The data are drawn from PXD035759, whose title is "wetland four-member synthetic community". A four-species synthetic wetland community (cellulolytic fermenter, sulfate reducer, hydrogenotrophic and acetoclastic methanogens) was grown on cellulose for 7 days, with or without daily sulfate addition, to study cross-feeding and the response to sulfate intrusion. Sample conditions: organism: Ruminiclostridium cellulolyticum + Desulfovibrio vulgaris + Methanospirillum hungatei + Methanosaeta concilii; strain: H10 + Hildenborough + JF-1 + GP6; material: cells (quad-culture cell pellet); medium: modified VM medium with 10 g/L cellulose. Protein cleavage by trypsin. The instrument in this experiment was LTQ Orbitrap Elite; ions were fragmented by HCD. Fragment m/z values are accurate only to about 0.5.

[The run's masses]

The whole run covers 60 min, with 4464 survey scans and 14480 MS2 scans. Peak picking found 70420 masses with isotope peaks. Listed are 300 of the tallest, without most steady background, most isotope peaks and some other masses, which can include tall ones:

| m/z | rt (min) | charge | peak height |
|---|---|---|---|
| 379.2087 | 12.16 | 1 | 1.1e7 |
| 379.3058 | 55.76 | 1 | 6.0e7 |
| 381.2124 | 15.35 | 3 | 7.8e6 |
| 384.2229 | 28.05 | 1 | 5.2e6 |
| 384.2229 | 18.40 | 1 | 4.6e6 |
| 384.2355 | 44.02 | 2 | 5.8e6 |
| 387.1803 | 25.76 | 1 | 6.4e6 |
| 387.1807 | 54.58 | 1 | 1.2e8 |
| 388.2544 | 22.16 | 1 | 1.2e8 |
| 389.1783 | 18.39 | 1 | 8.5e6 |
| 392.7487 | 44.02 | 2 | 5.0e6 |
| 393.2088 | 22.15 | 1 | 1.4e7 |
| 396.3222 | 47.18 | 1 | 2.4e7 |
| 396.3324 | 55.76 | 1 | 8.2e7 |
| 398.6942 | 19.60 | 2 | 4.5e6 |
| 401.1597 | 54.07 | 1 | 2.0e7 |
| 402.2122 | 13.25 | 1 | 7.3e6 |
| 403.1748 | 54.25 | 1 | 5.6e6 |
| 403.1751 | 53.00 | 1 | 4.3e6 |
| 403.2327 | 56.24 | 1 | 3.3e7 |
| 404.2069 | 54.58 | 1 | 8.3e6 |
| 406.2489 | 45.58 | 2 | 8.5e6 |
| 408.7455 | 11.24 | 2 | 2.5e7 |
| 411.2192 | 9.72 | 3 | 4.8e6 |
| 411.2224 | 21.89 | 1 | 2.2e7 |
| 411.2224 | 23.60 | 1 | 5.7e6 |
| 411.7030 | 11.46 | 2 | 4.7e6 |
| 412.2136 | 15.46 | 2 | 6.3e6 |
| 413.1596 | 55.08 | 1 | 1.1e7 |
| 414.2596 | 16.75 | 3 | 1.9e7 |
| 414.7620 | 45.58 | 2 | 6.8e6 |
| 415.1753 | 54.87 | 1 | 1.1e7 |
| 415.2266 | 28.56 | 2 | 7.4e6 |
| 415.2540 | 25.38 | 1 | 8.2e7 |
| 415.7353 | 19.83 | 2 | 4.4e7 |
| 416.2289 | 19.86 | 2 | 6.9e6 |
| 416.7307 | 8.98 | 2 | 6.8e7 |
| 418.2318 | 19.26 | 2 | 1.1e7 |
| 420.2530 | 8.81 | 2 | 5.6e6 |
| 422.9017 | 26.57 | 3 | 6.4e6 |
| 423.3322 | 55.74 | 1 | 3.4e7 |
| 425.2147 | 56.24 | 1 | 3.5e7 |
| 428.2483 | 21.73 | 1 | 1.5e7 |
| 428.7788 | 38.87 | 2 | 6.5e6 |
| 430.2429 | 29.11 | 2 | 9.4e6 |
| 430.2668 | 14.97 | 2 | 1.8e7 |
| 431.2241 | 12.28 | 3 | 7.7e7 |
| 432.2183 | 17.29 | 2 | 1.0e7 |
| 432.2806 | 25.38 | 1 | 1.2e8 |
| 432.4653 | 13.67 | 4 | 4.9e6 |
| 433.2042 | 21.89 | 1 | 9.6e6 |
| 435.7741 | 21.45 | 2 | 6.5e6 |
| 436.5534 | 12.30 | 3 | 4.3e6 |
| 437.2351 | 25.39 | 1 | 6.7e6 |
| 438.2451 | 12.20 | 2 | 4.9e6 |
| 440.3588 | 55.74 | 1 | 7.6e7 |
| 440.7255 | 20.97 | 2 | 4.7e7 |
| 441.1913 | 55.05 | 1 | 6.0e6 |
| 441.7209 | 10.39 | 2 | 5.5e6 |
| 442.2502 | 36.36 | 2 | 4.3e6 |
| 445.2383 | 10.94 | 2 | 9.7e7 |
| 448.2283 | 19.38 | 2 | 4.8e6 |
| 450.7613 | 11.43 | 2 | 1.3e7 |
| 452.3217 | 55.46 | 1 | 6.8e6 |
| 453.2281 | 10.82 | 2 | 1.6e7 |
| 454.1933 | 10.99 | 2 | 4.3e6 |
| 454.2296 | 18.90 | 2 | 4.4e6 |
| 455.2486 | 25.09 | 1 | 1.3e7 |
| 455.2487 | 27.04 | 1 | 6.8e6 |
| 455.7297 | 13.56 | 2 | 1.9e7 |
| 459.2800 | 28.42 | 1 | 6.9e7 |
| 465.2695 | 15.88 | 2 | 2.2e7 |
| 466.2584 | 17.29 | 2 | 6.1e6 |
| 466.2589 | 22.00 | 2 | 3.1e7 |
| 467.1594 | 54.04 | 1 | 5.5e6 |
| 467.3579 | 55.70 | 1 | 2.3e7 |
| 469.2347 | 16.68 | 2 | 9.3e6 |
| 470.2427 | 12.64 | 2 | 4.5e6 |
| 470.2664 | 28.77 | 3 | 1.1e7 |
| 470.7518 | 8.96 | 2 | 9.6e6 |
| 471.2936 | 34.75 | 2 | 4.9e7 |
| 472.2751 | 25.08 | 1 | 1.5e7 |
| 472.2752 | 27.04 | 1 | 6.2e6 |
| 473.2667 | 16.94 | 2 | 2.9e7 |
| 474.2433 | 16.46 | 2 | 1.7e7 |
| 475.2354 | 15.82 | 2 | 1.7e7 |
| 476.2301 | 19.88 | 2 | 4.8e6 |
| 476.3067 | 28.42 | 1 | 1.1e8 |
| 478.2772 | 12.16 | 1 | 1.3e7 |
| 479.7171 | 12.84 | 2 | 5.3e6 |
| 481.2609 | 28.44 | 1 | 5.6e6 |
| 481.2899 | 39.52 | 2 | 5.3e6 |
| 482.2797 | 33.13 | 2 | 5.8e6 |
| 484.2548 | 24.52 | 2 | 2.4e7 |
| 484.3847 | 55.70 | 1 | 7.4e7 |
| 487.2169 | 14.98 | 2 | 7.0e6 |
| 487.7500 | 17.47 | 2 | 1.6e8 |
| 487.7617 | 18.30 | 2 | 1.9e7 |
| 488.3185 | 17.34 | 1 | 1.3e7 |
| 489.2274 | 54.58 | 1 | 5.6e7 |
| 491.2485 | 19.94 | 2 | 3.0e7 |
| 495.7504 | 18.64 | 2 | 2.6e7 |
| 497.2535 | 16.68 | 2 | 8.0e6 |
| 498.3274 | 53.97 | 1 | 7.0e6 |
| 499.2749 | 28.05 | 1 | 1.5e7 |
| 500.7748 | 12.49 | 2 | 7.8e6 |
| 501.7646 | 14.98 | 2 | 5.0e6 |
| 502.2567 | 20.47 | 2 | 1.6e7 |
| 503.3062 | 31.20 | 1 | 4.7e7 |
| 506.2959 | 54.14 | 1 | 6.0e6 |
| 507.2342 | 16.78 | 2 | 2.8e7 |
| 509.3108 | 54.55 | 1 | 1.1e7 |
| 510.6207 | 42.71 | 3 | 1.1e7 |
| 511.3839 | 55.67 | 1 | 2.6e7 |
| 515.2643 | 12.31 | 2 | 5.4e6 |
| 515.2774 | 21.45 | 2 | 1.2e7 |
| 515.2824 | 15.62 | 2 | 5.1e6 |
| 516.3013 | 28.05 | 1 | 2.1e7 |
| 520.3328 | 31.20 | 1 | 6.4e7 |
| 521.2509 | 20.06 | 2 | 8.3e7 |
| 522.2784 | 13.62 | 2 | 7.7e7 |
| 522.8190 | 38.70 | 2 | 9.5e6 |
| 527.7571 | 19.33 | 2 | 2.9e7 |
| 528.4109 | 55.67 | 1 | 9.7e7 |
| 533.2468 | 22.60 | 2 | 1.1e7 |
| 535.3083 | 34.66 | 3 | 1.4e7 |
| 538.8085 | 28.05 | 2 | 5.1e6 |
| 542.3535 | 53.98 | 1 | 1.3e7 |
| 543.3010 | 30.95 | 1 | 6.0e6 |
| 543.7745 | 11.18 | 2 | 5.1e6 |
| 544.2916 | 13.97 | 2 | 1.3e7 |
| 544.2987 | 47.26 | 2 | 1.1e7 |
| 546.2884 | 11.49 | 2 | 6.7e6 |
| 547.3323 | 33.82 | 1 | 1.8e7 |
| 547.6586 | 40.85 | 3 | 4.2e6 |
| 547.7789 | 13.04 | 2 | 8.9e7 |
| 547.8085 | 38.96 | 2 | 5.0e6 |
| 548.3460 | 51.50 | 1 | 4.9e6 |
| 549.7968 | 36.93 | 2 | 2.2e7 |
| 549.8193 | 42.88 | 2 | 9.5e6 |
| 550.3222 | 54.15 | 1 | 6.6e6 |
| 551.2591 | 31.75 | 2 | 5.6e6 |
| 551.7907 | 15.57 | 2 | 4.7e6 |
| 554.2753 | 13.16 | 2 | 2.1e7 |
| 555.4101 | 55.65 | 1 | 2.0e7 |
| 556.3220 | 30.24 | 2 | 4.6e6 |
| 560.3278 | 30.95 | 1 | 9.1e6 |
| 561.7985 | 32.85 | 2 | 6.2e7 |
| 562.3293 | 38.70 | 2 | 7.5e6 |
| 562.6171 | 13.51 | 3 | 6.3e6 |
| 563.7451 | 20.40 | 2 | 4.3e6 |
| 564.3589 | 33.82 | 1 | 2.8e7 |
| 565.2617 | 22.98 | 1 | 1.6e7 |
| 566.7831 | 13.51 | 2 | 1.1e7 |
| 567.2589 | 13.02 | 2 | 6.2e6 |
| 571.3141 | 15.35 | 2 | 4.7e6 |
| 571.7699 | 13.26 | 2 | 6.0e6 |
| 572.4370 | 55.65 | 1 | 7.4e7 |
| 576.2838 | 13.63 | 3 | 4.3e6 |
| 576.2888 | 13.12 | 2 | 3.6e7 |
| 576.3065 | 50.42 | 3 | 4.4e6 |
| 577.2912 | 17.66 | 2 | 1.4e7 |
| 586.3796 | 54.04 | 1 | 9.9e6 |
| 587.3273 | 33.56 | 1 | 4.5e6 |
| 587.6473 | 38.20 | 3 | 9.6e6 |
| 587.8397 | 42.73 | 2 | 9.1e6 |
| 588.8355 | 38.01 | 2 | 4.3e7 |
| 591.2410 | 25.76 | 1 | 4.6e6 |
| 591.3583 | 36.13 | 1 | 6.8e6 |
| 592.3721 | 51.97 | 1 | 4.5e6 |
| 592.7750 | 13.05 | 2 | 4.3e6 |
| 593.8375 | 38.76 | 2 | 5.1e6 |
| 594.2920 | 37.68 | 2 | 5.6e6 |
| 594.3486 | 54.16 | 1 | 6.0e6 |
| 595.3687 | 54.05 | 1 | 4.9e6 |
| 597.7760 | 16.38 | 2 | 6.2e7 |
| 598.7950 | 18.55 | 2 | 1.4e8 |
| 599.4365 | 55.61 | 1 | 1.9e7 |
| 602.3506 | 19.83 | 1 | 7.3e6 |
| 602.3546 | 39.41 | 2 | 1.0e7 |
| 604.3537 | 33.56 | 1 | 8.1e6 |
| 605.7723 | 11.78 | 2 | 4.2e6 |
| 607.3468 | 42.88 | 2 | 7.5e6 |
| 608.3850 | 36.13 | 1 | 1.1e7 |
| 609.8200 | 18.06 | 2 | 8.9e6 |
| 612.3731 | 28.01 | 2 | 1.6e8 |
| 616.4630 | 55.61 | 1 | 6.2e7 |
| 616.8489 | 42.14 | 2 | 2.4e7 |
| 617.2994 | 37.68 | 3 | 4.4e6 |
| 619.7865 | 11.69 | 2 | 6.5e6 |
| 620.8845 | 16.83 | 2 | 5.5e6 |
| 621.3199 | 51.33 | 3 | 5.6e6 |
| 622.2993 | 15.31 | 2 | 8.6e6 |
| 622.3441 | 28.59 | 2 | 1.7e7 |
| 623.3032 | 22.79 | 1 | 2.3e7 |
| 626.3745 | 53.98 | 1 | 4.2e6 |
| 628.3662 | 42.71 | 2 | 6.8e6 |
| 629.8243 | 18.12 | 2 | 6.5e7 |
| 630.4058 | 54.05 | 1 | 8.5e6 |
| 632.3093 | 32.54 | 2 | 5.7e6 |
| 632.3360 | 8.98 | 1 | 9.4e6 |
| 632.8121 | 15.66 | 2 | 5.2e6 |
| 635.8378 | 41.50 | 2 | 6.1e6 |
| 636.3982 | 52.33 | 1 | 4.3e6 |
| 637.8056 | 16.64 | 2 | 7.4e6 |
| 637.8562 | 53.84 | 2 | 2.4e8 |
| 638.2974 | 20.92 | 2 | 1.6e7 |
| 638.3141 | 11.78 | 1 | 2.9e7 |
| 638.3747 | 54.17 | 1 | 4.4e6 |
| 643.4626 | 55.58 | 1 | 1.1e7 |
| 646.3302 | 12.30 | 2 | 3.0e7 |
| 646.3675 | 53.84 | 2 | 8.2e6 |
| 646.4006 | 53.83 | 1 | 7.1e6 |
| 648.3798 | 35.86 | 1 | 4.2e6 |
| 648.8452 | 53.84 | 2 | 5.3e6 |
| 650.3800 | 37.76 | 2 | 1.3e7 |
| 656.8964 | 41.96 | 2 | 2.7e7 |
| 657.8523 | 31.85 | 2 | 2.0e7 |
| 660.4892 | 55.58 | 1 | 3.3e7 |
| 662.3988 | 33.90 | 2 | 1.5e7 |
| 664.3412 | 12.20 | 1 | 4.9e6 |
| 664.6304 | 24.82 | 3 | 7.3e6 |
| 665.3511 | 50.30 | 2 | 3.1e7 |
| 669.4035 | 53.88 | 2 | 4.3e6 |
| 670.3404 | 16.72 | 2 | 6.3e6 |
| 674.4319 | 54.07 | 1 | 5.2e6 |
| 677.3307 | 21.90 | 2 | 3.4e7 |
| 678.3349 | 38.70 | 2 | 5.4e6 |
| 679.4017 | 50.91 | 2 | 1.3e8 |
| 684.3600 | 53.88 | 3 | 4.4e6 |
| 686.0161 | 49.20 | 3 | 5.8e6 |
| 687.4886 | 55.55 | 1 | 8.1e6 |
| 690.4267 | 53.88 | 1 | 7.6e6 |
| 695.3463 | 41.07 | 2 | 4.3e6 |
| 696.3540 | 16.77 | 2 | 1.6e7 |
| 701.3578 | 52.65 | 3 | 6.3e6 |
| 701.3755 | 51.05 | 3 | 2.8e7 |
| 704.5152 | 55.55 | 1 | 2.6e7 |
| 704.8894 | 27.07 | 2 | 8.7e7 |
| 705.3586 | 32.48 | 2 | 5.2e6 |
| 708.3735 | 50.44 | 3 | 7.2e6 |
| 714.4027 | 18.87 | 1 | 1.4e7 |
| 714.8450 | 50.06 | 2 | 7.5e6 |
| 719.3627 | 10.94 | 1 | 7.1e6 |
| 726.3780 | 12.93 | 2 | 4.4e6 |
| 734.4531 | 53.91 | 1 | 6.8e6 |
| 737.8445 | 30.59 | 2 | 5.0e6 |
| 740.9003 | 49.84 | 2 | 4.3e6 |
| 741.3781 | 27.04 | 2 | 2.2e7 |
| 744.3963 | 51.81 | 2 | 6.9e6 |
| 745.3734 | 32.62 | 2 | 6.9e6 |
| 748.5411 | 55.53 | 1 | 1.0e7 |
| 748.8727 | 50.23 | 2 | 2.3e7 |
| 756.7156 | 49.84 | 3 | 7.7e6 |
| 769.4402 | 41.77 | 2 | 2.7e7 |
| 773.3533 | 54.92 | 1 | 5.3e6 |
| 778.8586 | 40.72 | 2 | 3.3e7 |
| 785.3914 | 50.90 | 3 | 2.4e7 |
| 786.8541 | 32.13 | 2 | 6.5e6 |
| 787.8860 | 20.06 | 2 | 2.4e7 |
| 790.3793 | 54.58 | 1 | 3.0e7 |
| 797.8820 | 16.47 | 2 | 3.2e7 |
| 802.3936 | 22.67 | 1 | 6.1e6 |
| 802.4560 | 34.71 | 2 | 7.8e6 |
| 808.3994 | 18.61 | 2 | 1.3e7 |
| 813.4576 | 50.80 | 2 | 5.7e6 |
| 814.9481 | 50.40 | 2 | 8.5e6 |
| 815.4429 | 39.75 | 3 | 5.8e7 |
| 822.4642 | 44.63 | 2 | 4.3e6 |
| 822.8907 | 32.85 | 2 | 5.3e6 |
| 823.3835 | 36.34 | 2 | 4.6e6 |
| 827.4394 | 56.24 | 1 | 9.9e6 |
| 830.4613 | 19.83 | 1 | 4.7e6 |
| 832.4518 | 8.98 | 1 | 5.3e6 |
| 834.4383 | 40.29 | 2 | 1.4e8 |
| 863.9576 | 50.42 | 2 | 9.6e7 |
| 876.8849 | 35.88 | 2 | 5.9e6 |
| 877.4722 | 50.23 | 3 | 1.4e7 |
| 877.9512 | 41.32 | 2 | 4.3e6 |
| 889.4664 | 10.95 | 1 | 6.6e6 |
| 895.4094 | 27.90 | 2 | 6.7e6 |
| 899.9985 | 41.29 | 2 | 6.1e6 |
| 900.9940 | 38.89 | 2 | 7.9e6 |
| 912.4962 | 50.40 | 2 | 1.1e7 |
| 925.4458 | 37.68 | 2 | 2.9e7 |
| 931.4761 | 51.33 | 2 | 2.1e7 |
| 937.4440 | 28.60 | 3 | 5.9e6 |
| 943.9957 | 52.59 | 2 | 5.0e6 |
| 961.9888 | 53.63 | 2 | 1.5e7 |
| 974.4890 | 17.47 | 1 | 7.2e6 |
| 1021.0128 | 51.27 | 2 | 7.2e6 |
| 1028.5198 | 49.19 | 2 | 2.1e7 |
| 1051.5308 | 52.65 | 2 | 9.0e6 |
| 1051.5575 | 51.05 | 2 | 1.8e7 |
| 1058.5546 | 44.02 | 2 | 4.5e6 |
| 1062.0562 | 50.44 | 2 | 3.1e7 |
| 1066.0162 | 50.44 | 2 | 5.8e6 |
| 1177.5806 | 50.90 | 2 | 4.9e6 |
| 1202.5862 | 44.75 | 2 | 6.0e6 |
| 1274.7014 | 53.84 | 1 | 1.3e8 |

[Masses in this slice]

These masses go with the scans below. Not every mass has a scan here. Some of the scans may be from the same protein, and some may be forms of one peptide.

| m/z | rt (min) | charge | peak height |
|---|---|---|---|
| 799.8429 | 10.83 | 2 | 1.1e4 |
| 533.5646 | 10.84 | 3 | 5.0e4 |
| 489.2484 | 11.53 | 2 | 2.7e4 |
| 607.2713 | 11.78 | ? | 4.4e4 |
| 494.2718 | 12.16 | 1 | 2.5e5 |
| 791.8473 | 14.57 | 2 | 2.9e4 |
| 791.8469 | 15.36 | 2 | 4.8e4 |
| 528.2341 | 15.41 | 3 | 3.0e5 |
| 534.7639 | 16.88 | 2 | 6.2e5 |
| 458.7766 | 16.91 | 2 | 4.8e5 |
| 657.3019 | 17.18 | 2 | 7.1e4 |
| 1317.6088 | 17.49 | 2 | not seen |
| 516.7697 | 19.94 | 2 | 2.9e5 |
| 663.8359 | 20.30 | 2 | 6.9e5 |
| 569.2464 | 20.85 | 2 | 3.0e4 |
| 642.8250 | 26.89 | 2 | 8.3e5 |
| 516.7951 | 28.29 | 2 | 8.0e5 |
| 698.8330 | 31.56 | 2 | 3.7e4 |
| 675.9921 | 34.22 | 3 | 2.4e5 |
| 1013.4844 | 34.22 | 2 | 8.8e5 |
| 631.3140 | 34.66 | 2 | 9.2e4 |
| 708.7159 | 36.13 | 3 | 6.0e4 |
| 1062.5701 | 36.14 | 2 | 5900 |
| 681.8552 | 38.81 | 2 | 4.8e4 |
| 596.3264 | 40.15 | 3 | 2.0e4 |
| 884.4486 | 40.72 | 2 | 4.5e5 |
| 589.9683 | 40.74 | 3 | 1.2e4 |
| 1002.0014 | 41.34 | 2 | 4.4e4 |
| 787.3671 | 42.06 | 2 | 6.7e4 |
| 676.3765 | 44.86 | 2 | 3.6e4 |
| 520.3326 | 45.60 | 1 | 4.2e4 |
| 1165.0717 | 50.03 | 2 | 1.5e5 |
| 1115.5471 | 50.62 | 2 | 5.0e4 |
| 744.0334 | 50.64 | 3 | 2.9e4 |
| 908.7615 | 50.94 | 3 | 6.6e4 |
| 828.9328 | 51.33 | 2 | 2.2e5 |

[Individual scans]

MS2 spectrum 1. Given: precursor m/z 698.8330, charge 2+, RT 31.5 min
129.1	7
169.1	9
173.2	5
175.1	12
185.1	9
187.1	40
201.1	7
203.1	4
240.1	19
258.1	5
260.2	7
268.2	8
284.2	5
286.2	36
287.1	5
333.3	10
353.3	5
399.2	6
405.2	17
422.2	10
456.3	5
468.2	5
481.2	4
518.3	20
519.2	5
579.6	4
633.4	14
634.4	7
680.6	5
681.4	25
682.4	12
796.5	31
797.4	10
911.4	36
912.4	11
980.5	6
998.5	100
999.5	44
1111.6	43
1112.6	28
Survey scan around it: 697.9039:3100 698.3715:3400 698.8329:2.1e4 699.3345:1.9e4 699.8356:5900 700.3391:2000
Match: EGVISDYDITER
Est. probability: 99%
Identified fragments:
175.1	y1
405.2	y3
518.3	y4
633.4	y5
796.5	y6
911.4	y7
456.3	y7^2+
998.5	y8
1111.6	y9
187.1	b2
286.2	b3
399.2	b4
980.5	y8-18
169.1	b2-18
268.2	b3-18
468.2	b5-18
258.1	a3
519.2	y4 13C
797.4	y6 13C
912.4	y7 13C
999.5	y8 13C
1112.6	y9 13C

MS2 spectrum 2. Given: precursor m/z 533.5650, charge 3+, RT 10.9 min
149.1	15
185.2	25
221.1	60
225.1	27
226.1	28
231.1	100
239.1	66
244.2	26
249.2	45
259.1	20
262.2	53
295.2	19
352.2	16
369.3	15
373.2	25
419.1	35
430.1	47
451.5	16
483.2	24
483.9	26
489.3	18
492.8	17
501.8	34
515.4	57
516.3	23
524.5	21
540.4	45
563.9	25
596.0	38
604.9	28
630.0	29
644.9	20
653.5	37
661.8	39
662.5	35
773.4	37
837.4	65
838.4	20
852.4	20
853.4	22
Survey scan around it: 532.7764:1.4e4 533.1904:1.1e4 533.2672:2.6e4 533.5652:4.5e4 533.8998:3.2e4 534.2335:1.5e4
Match: EFNENKPSM[+15.9949]DM[+15.9949]PK
Est. probability: 99%
Identified fragments:
244.2	y2
653.5	y5
837.4	y7
419.1	y7^2+
483.2	y8^2+
540.4	y9^2+
661.8	y11^2+
430.1	b7^2+
226.1	y2-18
489.3	y4-17
259.1	b2-18
249.2	a2
604.9	y10^2+ or b10^2+
838.4	y7 13C

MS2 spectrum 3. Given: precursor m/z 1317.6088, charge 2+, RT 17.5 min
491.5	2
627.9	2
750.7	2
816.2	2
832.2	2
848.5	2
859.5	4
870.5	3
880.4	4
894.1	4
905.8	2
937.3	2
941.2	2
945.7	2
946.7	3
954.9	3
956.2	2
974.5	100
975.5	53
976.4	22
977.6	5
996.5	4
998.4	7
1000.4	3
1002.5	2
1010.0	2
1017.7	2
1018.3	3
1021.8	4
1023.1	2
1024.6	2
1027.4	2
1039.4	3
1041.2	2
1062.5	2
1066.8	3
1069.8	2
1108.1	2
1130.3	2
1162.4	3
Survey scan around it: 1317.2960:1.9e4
Match: no confident match

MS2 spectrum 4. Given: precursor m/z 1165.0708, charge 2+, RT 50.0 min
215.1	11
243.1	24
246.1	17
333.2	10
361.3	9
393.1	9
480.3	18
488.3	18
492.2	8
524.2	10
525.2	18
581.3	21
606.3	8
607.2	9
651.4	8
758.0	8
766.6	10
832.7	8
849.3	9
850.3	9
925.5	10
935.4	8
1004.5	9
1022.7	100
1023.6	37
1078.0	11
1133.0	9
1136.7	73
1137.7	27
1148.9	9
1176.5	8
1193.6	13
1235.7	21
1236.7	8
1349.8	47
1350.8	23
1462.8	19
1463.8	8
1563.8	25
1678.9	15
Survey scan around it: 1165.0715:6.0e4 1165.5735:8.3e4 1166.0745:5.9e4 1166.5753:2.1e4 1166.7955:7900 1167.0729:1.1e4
Match: LEMNYDTLNVNPGSSITFSVK
Est. probability: 99%
Identified fragments:
246.1	y2
333.2	y3
480.3	y4
581.3	y5
925.5	y9
1022.7	y10
1136.7	y11
1235.7	y12
1349.8	y13
1462.8	y14
1563.8	y15
1678.9	y16
243.1	b2
488.3	b4
651.4	b5
1193.6	b10
849.3	b7-18
850.3	b7-17
1176.5	b10-17
215.1	a2
1023.6	y10 13C
1137.7	y11 13C
1236.7	y12 13C
1350.8	y13 13C
1463.8	y14 13C

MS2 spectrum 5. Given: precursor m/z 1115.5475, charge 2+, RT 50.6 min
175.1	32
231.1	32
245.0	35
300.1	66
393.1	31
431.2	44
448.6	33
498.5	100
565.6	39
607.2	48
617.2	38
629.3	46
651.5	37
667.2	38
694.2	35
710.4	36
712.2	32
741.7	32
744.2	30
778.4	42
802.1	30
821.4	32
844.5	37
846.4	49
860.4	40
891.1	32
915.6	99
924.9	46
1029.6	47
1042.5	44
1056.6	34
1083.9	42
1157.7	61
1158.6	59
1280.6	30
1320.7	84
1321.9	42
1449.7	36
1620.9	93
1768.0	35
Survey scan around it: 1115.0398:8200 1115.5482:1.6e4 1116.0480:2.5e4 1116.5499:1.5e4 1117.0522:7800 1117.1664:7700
Match: SLVYM[+15.9949]GNEYELATNMPLLR
Est. probability: 99%
Identified fragments:
175.1	y1
498.5	y4
629.3	y5
844.5	y7
915.6	y8
1157.7	y10
1320.7	y11
1449.7	y12
1620.9	y14
1768.0	y15
300.1	b3
667.2	b6
1321.9	y11 13C

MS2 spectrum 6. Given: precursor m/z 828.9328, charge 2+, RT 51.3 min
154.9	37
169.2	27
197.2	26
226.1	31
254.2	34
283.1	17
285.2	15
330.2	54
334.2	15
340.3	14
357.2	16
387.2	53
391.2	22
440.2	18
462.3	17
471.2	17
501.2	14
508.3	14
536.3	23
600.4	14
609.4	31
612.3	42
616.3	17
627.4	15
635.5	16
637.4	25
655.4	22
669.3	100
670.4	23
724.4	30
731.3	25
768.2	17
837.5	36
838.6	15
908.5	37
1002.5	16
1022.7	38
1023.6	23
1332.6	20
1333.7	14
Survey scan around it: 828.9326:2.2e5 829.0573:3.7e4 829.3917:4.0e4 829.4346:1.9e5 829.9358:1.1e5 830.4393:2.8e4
Match: GVGASLGIFSVGPQGPVD
Est. probability: 90%
Identified fragments:
330.2	y3
387.2	y4
612.3	y6
669.3	y7
1002.5	y10
285.2	b4
655.4	b8
637.4	b8-18
627.4	a8
670.4	y7 13C

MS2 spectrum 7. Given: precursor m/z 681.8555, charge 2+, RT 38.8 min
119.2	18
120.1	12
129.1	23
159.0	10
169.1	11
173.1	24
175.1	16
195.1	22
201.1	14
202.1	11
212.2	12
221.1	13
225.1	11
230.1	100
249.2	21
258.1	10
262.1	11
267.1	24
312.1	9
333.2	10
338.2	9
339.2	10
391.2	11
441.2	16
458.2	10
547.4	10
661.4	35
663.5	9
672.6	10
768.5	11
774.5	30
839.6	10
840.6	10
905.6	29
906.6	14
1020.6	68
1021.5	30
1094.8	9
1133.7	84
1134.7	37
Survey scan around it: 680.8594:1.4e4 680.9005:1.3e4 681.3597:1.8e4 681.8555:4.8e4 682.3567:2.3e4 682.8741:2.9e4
Match: TQIDMLNTLASR
Est. probability: 99%
Identified fragments:
175.1	y1
262.1	y2
333.2	y3
547.4	y5
661.4	y6
774.5	y7
905.6	y8
1020.6	y9
1133.7	y10
230.1	b2
458.2	b4
212.2	b2-18
441.2	b4-17
906.6	y8 13C
1021.5	y9 13C
1134.7	y10 13C

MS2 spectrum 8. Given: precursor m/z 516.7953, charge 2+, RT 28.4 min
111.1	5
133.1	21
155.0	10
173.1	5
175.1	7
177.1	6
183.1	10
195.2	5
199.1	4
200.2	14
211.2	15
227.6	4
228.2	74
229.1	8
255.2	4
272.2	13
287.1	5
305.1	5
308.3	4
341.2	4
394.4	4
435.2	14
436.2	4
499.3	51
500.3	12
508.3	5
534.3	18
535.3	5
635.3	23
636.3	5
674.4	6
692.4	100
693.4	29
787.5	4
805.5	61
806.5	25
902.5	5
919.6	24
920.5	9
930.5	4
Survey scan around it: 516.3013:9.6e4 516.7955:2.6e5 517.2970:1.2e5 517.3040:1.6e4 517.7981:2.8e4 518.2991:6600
Match: INIGTVYPR
Est. probability: 99%
Identified fragments:
175.1	y1
272.2	y2
435.2	y3
534.3	y4
635.3	y5
692.4	y6
805.5	y7
919.6	y8
228.2	b2
341.2	b3
499.3	b5
255.2	y2-17
674.4	y6-18
787.5	y7-18
394.4	y7-18^2+
902.5	y8-17
211.2	b2-17
200.2	a2
436.2	y3 13C
500.3	b5 13C
535.3	y4 13C
636.3	y5 13C
693.4	y6 13C
806.5	y7 13C
920.5	y8 13C

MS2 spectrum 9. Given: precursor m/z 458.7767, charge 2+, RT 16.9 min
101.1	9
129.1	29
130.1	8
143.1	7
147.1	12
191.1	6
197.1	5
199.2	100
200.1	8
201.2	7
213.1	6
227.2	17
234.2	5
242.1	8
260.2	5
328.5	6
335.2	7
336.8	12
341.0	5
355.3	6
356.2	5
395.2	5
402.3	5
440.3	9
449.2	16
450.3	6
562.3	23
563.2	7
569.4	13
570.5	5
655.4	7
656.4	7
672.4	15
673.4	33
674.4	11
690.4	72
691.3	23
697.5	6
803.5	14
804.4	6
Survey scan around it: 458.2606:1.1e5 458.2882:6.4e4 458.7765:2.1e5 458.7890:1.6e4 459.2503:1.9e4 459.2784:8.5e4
Match: LIQLNTSK
Est. probability: 99%
Identified fragments:
147.1	y1
234.2	y2
335.2	y3
449.2	y4
562.3	y5
690.4	y6
803.5	y7
402.3	y7^2+
227.2	b2
355.3	b3
129.1	y1-18
672.4	y6-18
673.4	y6-17
336.8	y6-18^2+
199.2	a2
655.4	a6
563.2	y5 13C
674.4	y6-17 13C
691.3	y6 13C
804.4	y7 13C

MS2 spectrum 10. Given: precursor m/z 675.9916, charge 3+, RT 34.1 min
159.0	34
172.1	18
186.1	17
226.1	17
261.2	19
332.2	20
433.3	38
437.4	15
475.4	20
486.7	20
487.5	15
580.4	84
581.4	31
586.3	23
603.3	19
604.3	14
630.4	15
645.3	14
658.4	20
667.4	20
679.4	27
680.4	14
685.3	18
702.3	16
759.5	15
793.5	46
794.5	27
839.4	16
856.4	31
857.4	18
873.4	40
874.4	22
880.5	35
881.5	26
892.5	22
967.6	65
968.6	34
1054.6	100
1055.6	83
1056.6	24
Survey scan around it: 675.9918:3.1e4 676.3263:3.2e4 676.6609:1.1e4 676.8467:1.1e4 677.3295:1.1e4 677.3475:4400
Match: WSTGGNVGNVSSSNVFTANK
Est. probability: 99%
Identified fragments:
261.2	y2
332.2	y3
433.3	y4
580.4	y5
679.4	y6
793.5	y7
880.5	y8
967.6	y9
1054.6	y10
603.3	b6
702.3	b7
759.5	b8
873.4	b9
437.4	b9^2+
486.7	b10^2+
586.3	b6-17
685.3	b7-17
856.4	b9-17
159.0	imm W
581.4	y5 13C
680.4	y6 13C
794.5	y7 13C
857.4	b9-17 13C
874.4	b9 13C
968.6	y9 13C
1055.6	y10 13C

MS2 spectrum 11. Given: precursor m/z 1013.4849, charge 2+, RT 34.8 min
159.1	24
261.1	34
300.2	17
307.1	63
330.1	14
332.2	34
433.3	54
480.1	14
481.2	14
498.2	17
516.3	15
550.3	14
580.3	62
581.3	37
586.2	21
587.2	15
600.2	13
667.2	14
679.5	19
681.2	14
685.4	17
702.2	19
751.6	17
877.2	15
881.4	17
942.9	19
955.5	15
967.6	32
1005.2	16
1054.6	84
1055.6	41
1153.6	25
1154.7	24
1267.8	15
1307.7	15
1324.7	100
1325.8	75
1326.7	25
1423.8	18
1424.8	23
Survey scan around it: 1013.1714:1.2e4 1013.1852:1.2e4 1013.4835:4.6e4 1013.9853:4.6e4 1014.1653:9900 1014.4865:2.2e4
The same neutral mass as scan 10, in a different charge state. The peaks in common include that scan's y2, y3, y4, y5, y6, y9 and y10.
Match: WSTGGNVGNVSSSNVFTANK
Est. probability: 99%
Identified fragments:
261.1	y2
332.2	y3
433.3	y4
580.3	y5
679.5	y6
967.6	y9
1054.6	y10
1153.6	y11
1267.8	y12
1324.7	y13
1423.8	y14
877.2	y18^2+
1307.7	y13-17
586.2	b6-17
685.4	b7-17
955.5	b10-17
1055.6	y10 13C
1325.8	y13 13C

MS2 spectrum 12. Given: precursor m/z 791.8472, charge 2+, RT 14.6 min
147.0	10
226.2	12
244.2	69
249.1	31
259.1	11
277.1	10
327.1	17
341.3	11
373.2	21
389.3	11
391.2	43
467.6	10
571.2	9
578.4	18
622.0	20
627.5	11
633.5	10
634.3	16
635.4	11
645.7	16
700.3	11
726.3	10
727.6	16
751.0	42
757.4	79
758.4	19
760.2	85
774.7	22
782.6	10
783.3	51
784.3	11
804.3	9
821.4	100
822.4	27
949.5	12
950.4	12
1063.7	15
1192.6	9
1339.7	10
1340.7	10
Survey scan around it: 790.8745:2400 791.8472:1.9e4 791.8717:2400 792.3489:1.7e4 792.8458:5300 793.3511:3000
Match: EFNENKPSM[+15.9949]DMPK
Est. probability: 65%
Could also be: EFNENKPSMDM[+15.9949]PK (30%)
Identified fragments under the best match:
147.0	y1
244.2	y2
821.4	y7
949.5	y8
1063.7	y9
1192.6	y10
727.6	y12^2+
277.1	b2
391.2	b3
634.3	b5
1339.7	b11
226.2	y2-18
804.3	y7-17
259.1	b2-18
373.2	b3-18
249.1	a2
783.3	p-18^2+
822.4	y7 13C
1340.7	b11 13C

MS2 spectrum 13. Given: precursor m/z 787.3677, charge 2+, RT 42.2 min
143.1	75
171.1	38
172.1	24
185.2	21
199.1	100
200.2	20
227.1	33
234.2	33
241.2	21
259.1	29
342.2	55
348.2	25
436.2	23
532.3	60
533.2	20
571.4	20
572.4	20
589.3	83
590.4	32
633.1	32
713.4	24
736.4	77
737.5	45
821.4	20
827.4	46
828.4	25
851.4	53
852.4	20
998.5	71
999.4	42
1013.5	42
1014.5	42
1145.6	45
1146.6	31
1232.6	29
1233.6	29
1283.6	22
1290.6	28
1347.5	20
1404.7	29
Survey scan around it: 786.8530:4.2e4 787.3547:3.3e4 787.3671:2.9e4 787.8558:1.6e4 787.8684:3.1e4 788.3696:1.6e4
Match: AVNGSFFDFGPSGSGK
Est. probability: 99%
Identified fragments:
348.2	y4
532.3	y6
589.3	y7
736.4	y8
851.4	y9
998.5	y10
1145.6	y11
1232.6	y12
171.1	b2
342.2	b4
1283.6	b13
821.4	b8-17
143.1	a2
533.2	y6 13C
590.4	y7 13C
737.5	y8 13C
852.4	y9 13C
999.4	y10 13C
1146.6	y11 13C

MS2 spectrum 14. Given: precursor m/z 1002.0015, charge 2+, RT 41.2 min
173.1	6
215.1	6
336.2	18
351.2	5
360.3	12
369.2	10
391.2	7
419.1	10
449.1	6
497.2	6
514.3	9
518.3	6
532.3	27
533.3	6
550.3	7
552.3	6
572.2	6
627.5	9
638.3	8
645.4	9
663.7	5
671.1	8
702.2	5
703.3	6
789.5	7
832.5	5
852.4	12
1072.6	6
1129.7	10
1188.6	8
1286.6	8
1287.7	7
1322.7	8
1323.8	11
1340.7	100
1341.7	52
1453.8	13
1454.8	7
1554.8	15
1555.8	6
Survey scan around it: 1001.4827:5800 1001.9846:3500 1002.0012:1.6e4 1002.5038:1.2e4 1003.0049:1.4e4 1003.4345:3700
Match: TAYLTLPNGGYTLESSTSK
Est. probability: 99%
Identified fragments:
638.3	y6
852.4	y8
1072.6	y10
1129.7	y11
1340.7	y13
671.1	y13^2+
1453.8	y14
1554.8	y15
173.1	b2
336.2	b3
550.3	b5
1322.7	y13-18
1323.8	y13-17
532.3	b5-18
645.4	b6-18
1341.7	y13 13C
1454.8	y14 13C
1555.8	y15 13C

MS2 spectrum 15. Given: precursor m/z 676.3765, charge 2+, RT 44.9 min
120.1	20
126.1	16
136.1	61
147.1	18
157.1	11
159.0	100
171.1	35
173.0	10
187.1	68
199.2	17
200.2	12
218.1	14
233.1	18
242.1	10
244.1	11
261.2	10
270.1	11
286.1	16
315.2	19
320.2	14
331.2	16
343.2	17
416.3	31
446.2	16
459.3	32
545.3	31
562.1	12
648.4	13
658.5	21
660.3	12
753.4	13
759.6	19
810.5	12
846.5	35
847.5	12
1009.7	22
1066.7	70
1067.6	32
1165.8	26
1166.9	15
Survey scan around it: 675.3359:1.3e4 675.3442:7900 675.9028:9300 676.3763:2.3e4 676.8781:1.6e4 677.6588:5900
Match: SVVGYSTVLN[+0.9840]LAK
Est. probability: 98%
Identified fragments:
147.1	y1
218.1	y2
331.2	y3
446.2	y4
658.5	y6
759.6	y7
846.5	y8
1009.7	y9
1066.7	y10
1165.8	y11
187.1	b2
286.1	b3
343.2	b4
159.0	a2
315.2	a4
136.1	imm Y
847.5	y8 13C
1067.6	y10 13C
1166.9	y11 13C

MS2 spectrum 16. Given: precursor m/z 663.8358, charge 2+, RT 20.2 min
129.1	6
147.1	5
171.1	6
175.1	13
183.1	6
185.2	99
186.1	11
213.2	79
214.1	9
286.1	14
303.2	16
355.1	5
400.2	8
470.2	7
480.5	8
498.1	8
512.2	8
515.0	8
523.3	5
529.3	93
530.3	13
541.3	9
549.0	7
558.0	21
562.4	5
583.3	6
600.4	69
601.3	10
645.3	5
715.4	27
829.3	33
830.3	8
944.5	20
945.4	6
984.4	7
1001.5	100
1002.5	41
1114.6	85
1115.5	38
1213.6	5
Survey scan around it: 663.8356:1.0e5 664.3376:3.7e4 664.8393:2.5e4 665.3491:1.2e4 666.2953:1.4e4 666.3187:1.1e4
Match: LVLGDNDAPEQR
Est. probability: 99%
Identified fragments:
175.1	y1
303.2	y2
529.3	y4
600.4	y5
715.4	y6
829.3	y7
944.5	y8
1001.5	y9
1114.6	y10
558.0	y10^2+
1213.6	y11
213.2	b2
286.1	y2-17
512.2	y4-17
583.3	y5-17
984.4	y9-17
549.0	y10-18^2+
480.5	b5-18
185.2	a2
530.3	y4 13C
601.3	y5 13C
830.3	y7 13C
945.4	y8 13C
1002.5	y9 13C
1115.5	y10 13C

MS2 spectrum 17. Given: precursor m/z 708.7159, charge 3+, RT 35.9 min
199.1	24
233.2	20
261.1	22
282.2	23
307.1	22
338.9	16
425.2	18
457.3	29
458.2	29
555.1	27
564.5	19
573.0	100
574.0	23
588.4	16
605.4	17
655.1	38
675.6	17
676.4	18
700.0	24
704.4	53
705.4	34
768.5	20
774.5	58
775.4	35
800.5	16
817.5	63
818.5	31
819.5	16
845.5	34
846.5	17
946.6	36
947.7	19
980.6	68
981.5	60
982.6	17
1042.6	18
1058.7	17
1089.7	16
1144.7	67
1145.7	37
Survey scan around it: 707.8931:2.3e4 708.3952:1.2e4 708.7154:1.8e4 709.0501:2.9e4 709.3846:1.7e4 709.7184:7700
Match: GTFKGNVLYPTTAGEAVVTAK
Est. probability: 90%
Identified fragments:
588.4	y6
774.5	y8
845.5	y9
946.6	y10
1144.7	y12
573.0	y12^2+
605.4	b6
980.6	b9
800.5	b8-17
704.4	b7 or b14^2+
817.5	b8 or y16^2+
775.4	y8 13C
846.5	y9 13C
947.7	y10 13C
1145.7	y12 13C

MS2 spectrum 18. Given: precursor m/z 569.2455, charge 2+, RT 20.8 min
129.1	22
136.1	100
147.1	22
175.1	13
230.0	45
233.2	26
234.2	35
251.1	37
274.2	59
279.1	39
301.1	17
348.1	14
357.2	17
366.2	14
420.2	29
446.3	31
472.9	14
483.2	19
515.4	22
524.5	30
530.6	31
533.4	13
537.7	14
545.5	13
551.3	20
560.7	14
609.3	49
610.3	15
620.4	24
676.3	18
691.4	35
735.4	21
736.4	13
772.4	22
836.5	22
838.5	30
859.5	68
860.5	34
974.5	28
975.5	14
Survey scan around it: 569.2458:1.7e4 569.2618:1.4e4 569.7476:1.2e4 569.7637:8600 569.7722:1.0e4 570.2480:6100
Match: YDSYYGDVR
Est. probability: 99%
Identified fragments:
175.1	y1
274.2	y2
446.3	y4
609.3	y5
772.4	y6
859.5	y7
974.5	y8
279.1	b2
366.2	b3
348.1	b3-18
251.1	a2
610.3	y5 13C
860.5	y7 13C
975.5	y8 13C

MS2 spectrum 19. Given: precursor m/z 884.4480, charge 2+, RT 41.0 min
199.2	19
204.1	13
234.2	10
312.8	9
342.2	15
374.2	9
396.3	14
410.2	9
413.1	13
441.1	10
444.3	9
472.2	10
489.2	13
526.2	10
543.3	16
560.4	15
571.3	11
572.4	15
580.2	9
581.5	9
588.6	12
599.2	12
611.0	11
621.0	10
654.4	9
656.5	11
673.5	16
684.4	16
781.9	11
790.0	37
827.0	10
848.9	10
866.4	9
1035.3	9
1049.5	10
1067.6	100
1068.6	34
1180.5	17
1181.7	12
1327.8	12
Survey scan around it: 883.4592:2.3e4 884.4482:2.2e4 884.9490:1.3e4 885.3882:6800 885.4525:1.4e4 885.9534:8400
Match: VGGNLFIPTTNSGDFTK
Est. probability: 90%
Identified fragments:
654.4	y6
1067.6	y10
1180.5	y11
1327.8	y12
441.1	b5
588.6	b6
571.3	b6-17
684.4	b7-17
560.4	a6
673.5	a7
1068.6	y10 13C
1181.7	y11 13C

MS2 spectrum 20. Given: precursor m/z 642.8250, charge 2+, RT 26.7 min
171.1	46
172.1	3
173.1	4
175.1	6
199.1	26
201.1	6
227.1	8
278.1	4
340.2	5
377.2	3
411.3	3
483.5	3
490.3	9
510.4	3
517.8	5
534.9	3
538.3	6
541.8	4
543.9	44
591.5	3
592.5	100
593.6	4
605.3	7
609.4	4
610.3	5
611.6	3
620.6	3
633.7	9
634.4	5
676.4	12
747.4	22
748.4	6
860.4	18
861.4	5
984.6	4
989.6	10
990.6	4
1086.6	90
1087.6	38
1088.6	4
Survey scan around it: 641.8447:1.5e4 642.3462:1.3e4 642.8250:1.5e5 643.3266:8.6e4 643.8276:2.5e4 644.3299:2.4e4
Match: TPPELAADISDR
Est. probability: 99%
Identified fragments:
175.1	y1
377.2	y3
490.3	y4
605.3	y5
676.4	y6
747.4	y7
860.4	y8
989.6	y9
1086.6	y10
543.9	y10^2+
592.5	y11^2+
199.1	b2
538.3	b5
609.4	b6
278.1	b3-18
171.1	a2
510.4	a5
633.7	p-18^2+
748.4	y7 13C
861.4	y8 13C
990.6	y9 13C
1087.6	y10 13C

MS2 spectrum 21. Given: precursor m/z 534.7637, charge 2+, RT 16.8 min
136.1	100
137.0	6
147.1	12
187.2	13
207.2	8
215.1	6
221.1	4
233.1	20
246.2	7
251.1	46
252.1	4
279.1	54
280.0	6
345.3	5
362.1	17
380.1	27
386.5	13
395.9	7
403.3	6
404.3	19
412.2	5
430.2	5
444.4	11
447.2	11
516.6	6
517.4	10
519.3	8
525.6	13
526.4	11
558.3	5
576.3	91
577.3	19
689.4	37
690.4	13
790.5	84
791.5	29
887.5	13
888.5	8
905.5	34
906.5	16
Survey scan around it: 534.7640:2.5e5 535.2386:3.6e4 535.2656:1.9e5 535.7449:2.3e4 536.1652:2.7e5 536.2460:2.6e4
Match: YDTLGDGTVK
Est. probability: 99%
Identified fragments:
147.1	y1
246.2	y2
404.3	y4
519.3	y5
576.3	y6
689.4	y7
345.3	y7^2+
790.5	y8
395.9	y8^2+
905.5	y9
279.1	b2
380.1	b3
558.3	y6-18
887.5	y9-18
444.4	y9-18^2+
362.1	b3-18
251.1	a2
525.6	p-18^2+
577.3	y6 13C
690.4	y7 13C
791.5	y8 13C
906.5	y9 13C

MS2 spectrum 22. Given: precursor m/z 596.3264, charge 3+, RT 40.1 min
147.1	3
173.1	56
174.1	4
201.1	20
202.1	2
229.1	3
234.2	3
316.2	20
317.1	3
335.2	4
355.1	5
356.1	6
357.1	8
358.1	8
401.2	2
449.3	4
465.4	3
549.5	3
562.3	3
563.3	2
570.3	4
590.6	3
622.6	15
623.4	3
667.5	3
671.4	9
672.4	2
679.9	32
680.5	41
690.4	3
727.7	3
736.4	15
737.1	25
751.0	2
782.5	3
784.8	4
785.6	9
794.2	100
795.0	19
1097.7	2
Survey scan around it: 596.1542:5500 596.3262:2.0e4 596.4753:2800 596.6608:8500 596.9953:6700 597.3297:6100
Relative to scan 9, this peptide measures about 870.42 Da heavier. Shared peaks include scan 9's y1, y2, y3, y4, y5 and y6. Moved by the same mass: that scan's b2 to 1097.7 (b10 here).
Match: SLDIN[+0.9840]GNRLIQLNTSK
Est. probability: 80%
Could also be: SLDINGN[+0.9840]RLIQLNTSK (15%)
Identified fragments under the best match:
147.1	y1
234.2	y2
335.2	y3
449.3	y4
562.3	y5
690.4	y6
622.6	y11^2+
679.9	y12^2+
736.4	y13^2+
794.2	y14^2+
201.1	b2
316.2	b3
1097.7	b10
549.5	b10^2+
173.1	a2
401.2	a4
358.1	b7^2+ or y9^3+
671.4	y12-17^2+ or y12-18^2+

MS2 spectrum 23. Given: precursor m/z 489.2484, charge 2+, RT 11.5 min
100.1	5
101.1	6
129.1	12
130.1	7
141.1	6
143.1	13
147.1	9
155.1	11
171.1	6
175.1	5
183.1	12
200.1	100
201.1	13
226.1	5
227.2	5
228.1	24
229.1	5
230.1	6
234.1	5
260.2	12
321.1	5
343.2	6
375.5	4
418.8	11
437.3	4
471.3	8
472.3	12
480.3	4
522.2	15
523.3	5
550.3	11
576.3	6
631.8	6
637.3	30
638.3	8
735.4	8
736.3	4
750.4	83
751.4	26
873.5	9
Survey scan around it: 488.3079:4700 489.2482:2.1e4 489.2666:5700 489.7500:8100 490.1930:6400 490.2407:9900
Match: NIIDSNSSK
Est. probability: 99%
Identified fragments:
147.1	y1
234.1	y2
321.1	y3
522.2	y5
637.3	y6
750.4	y7
228.1	b2
129.1	y1-18
200.1	a2
480.3	p-18^2+
523.3	y5 13C
638.3	y6 13C
751.4	y7 13C

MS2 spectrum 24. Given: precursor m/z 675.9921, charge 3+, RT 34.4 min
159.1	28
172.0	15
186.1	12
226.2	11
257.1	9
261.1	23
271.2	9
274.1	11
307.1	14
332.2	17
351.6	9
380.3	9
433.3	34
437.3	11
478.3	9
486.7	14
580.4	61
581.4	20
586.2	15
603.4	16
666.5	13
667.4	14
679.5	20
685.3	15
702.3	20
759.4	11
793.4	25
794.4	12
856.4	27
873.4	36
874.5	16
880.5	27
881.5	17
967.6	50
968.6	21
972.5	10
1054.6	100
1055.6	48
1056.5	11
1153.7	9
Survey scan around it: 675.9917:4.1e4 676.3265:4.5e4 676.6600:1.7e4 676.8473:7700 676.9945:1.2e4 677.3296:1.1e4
The same neutral mass as scan 11, at another charge and at about the same time. Shared peaks include that scan's y2, y3, y4, y5, y6, y9, y10 and y11.
Match: WSTGGNVGNVSSSNVFTANK
Est. probability: 99%
Identified fragments:
261.1	y2
332.2	y3
433.3	y4
580.4	y5
679.5	y6
793.4	y7
880.5	y8
967.6	y9
1054.6	y10
1153.7	y11
274.1	b2
603.4	b6
702.3	b7
759.4	b8
380.3	b8^2+
873.4	b9
437.3	b9^2+
972.5	b10
486.7	b10^2+
586.2	b6-17
685.3	b7-17
856.4	b9-17
159.1	imm W
581.4	y5 13C
794.4	y7 13C
874.5	b9 13C
881.5	y8 13C
968.6	y9 13C
1055.6	y10 13C

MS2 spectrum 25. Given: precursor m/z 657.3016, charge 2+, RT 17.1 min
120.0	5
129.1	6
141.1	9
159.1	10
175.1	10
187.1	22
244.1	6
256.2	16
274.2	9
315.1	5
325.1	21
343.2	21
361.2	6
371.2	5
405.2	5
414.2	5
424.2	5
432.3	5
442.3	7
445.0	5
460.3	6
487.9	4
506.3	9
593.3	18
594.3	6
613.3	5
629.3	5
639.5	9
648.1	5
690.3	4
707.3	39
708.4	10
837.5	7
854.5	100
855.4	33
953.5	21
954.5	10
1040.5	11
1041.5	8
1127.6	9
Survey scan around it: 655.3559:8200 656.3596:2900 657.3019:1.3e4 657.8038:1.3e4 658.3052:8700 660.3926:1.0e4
Match: ADSSVFNSTTER
Est. probability: 99%
Identified fragments:
175.1	y1
405.2	y3
506.3	y4
593.3	y5
707.3	y6
854.5	y7
953.5	y8
1040.5	y9
1127.6	y10
187.1	b2
274.2	b3
361.2	b4
460.3	b5
690.3	y6-17
837.5	y7-17
256.2	b3-18
343.2	b4-18
442.3	b5-18
159.1	a2
432.3	a5
120.0	imm F
594.3	y5 13C
708.4	y6 13C
855.4	y7 13C
954.5	y8 13C
1041.5	y9 13C

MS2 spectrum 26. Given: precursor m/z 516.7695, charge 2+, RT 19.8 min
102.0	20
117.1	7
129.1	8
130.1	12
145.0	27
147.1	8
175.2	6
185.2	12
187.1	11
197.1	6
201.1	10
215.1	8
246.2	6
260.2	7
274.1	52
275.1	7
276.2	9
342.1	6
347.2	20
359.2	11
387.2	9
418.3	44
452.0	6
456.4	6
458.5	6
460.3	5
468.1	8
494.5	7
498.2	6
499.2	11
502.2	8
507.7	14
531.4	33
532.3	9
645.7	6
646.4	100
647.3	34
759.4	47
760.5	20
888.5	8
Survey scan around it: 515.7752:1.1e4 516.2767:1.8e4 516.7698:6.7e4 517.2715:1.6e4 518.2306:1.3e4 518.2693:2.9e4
Match: SGEIDLAATR
Est. probability: 99%
Identified fragments:
175.2	y1
276.2	y2
347.2	y3
418.3	y4
531.4	y5
646.4	y6
759.4	y7
888.5	y8
145.0	b2
274.1	b3
387.2	b4
502.2	b5
117.1	a2
246.2	a3
359.2	a4
507.7	p-18^2+
532.3	y5 13C
647.3	y6 13C
760.5	y7 13C

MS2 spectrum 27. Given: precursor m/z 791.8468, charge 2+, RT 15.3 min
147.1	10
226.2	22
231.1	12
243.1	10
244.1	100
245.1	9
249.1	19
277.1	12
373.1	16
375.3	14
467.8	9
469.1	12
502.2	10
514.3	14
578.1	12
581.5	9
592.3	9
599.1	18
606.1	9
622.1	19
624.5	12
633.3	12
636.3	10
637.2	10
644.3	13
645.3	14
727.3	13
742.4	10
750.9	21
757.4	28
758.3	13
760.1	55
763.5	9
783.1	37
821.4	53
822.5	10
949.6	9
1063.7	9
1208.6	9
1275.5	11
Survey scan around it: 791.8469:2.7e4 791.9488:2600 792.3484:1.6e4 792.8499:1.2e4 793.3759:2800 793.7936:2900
Match: EFNENKPSM[+15.9949]DMPK
Est. probability: 99%
Identified fragments:
147.1	y1
244.1	y2
375.3	y3
821.4	y7
949.6	y8
1063.7	y9
727.3	y12^2+
277.1	b2
1208.6	b10
226.2	y2-18
373.1	b3-18
502.2	b4-18
249.1	a2
783.1	p-18^2+
822.5	y7 13C

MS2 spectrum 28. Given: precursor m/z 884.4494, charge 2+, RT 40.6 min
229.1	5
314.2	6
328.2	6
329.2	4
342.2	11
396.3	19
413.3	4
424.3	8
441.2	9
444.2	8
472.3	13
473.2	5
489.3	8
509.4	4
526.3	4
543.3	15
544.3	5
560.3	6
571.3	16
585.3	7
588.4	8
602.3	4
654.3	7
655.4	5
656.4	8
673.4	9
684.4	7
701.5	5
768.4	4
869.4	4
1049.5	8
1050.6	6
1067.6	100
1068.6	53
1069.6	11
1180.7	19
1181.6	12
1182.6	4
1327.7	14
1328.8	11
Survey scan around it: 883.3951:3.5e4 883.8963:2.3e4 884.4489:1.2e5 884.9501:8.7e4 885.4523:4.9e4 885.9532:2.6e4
The same precursor as scan 19 and at about the same time. The peaks in common include scan 19's b5, b6, y6, y10, y11 and y12.
Match: VGGNLFIPTTNSGDFTK
Est. probability: 90%
Identified fragments:
654.3	y6
768.4	y7
869.4	y8
1067.6	y10
1180.7	y11
1327.7	y12
328.2	b4
441.2	b5
588.4	b6
701.5	b7
1049.5	y10-18
424.3	b5-17
571.3	b6-17
684.4	b7-17
413.3	a5
560.3	a6
673.4	a7
1068.6	y10 13C
1181.6	y11 13C
1328.8	y12 13C

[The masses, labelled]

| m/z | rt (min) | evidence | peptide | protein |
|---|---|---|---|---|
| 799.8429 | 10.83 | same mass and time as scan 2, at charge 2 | EFNENKPSM[+15.9949]DM[+15.9949]PK | Ig-like, group 2 (B8I1Q9) |
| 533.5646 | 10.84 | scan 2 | EFNENKPSM[+15.9949]DM[+15.9949]PK | Ig-like, group 2 (B8I1Q9) |
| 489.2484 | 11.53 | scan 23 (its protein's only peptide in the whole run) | NIIDSNSSK | Methyl-accepting chemotaxis sensory transducer (B8I0W8) (rests on one peptide) |
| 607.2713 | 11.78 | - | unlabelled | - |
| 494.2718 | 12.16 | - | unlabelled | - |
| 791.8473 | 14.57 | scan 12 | EFNENKPSM[+15.9949]DMPK (site uncertain) | Ig-like, group 2 (B8I1Q9) |
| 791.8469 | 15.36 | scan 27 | EFNENKPSM[+15.9949]DMPK | Ig-like, group 2 (B8I1Q9) |
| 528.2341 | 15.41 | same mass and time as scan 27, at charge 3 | EFNENKPSM[+15.9949]DMPK | Ig-like, group 2 (B8I1Q9) |
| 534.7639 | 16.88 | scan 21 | YDTLGDGTVK | Flagellar hook protein FlgE (B8I3P5) |
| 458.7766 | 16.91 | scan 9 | LIQLNTSK | Ig-like, group 2 (B8I1Q9) |
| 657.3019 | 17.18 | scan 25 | ADSSVFNSTTER | Elongation factor G (B8I873) |
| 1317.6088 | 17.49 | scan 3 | unlabelled | - |
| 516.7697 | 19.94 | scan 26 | SGEIDLAATR | Ig-like, group 2 (B8I1Q9) |
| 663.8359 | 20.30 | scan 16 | LVLGDNDAPEQR | Flagellar hook protein FlgE (B8I3P5) |
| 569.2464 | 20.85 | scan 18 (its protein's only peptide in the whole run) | YDSYYGDVR | SipL SPOCS domain-containing protein (B8I8B1) (rests on one peptide) |
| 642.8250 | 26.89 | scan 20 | TPPELAADISDR | mreB |
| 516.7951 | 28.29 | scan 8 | INIGTVYPR | mreB |
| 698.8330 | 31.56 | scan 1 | EGVISDYDITER | mreB |
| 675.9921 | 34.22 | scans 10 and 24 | WSTGGNVGNVSSSNVFTANK | Ig-like, group 2 (B8I1Q9) |
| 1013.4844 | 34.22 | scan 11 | WSTGGNVGNVSSSNVFTANK | Ig-like, group 2 (B8I1Q9) |
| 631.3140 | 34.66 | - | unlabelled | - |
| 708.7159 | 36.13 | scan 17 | GTFKGNVLYPTTAGEAVVTAK | Ig-like, group 2 (B8I1Q9) |
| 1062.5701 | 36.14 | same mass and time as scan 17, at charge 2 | GTFKGNVLYPTTAGEAVVTAK | Ig-like, group 2 (B8I1Q9) |
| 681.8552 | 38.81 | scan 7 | TQIDMLNTLASR | Ig-like, group 2 (B8I1Q9) |
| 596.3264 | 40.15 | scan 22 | SLDIN[+0.9840]GNRLIQLNTSK (site uncertain) | Ig-like, group 2 (B8I1Q9) |
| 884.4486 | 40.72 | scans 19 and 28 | VGGNLFIPTTNSGDFTK | Flagellar hook protein FlgE (B8I3P5) |
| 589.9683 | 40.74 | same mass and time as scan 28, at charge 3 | VGGNLFIPTTNSGDFTK | Flagellar hook protein FlgE (B8I3P5) |
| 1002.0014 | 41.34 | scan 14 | TAYLTLPNGGYTLESSTSK | Ig-like, group 2 (B8I1Q9) |
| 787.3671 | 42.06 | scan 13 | AVNGSFFDFGPSGSGK | Ig-like, group 2 (B8I1Q9) |
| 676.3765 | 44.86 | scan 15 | SVVGYSTVLN[+0.9840]LAK | Ig-like, group 2 (B8I1Q9) |
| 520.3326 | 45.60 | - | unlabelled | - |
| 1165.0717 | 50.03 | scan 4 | LEMNYDTLNVNPGSSITFSVK | Ig-like, group 2 (B8I1Q9) |
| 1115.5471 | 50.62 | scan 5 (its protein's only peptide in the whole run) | SLVYM[+15.9949]GNEYELATNMPLLR | uvrC (rests on one peptide) |
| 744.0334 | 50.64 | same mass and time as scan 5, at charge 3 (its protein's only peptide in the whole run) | SLVYM[+15.9949]GNEYELATNMPLLR | uvrC (rests on one peptide) |
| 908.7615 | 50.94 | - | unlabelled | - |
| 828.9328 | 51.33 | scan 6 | GVGASLGIFSVGPQGPVD | Ig-like, group 2 (B8I1Q9) |

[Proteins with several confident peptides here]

- Scans 1, 8 and 20: 3 peptides of Cell shape-determining protein MreB (mreB, B8I068). These scans cover residues 68-79, 209-217 and 267-278 of its 342 residues.
- Scans 2, 4, 6, 7, 9, 10, 11, 12, 13, 14, 15, 17, 22, 24, 26 and 27: 12 peptides of Ig-like, group 2 (Ccel_3406, B8I1Q9). These scans cover residues 83-95, 102-117, 127-136, 219-231, 380-397, 444-464, 484-504, 522-541, 622-640, 772-783 and 818-833 of its 952 residues.
- Scans 16, 19, 21 and 28: 3 peptides of Flagellar hook protein FlgE (Ccel_2042, B8I3P5). These scans cover residues 144-153, 281-292 and 378-394 of its 454 residues.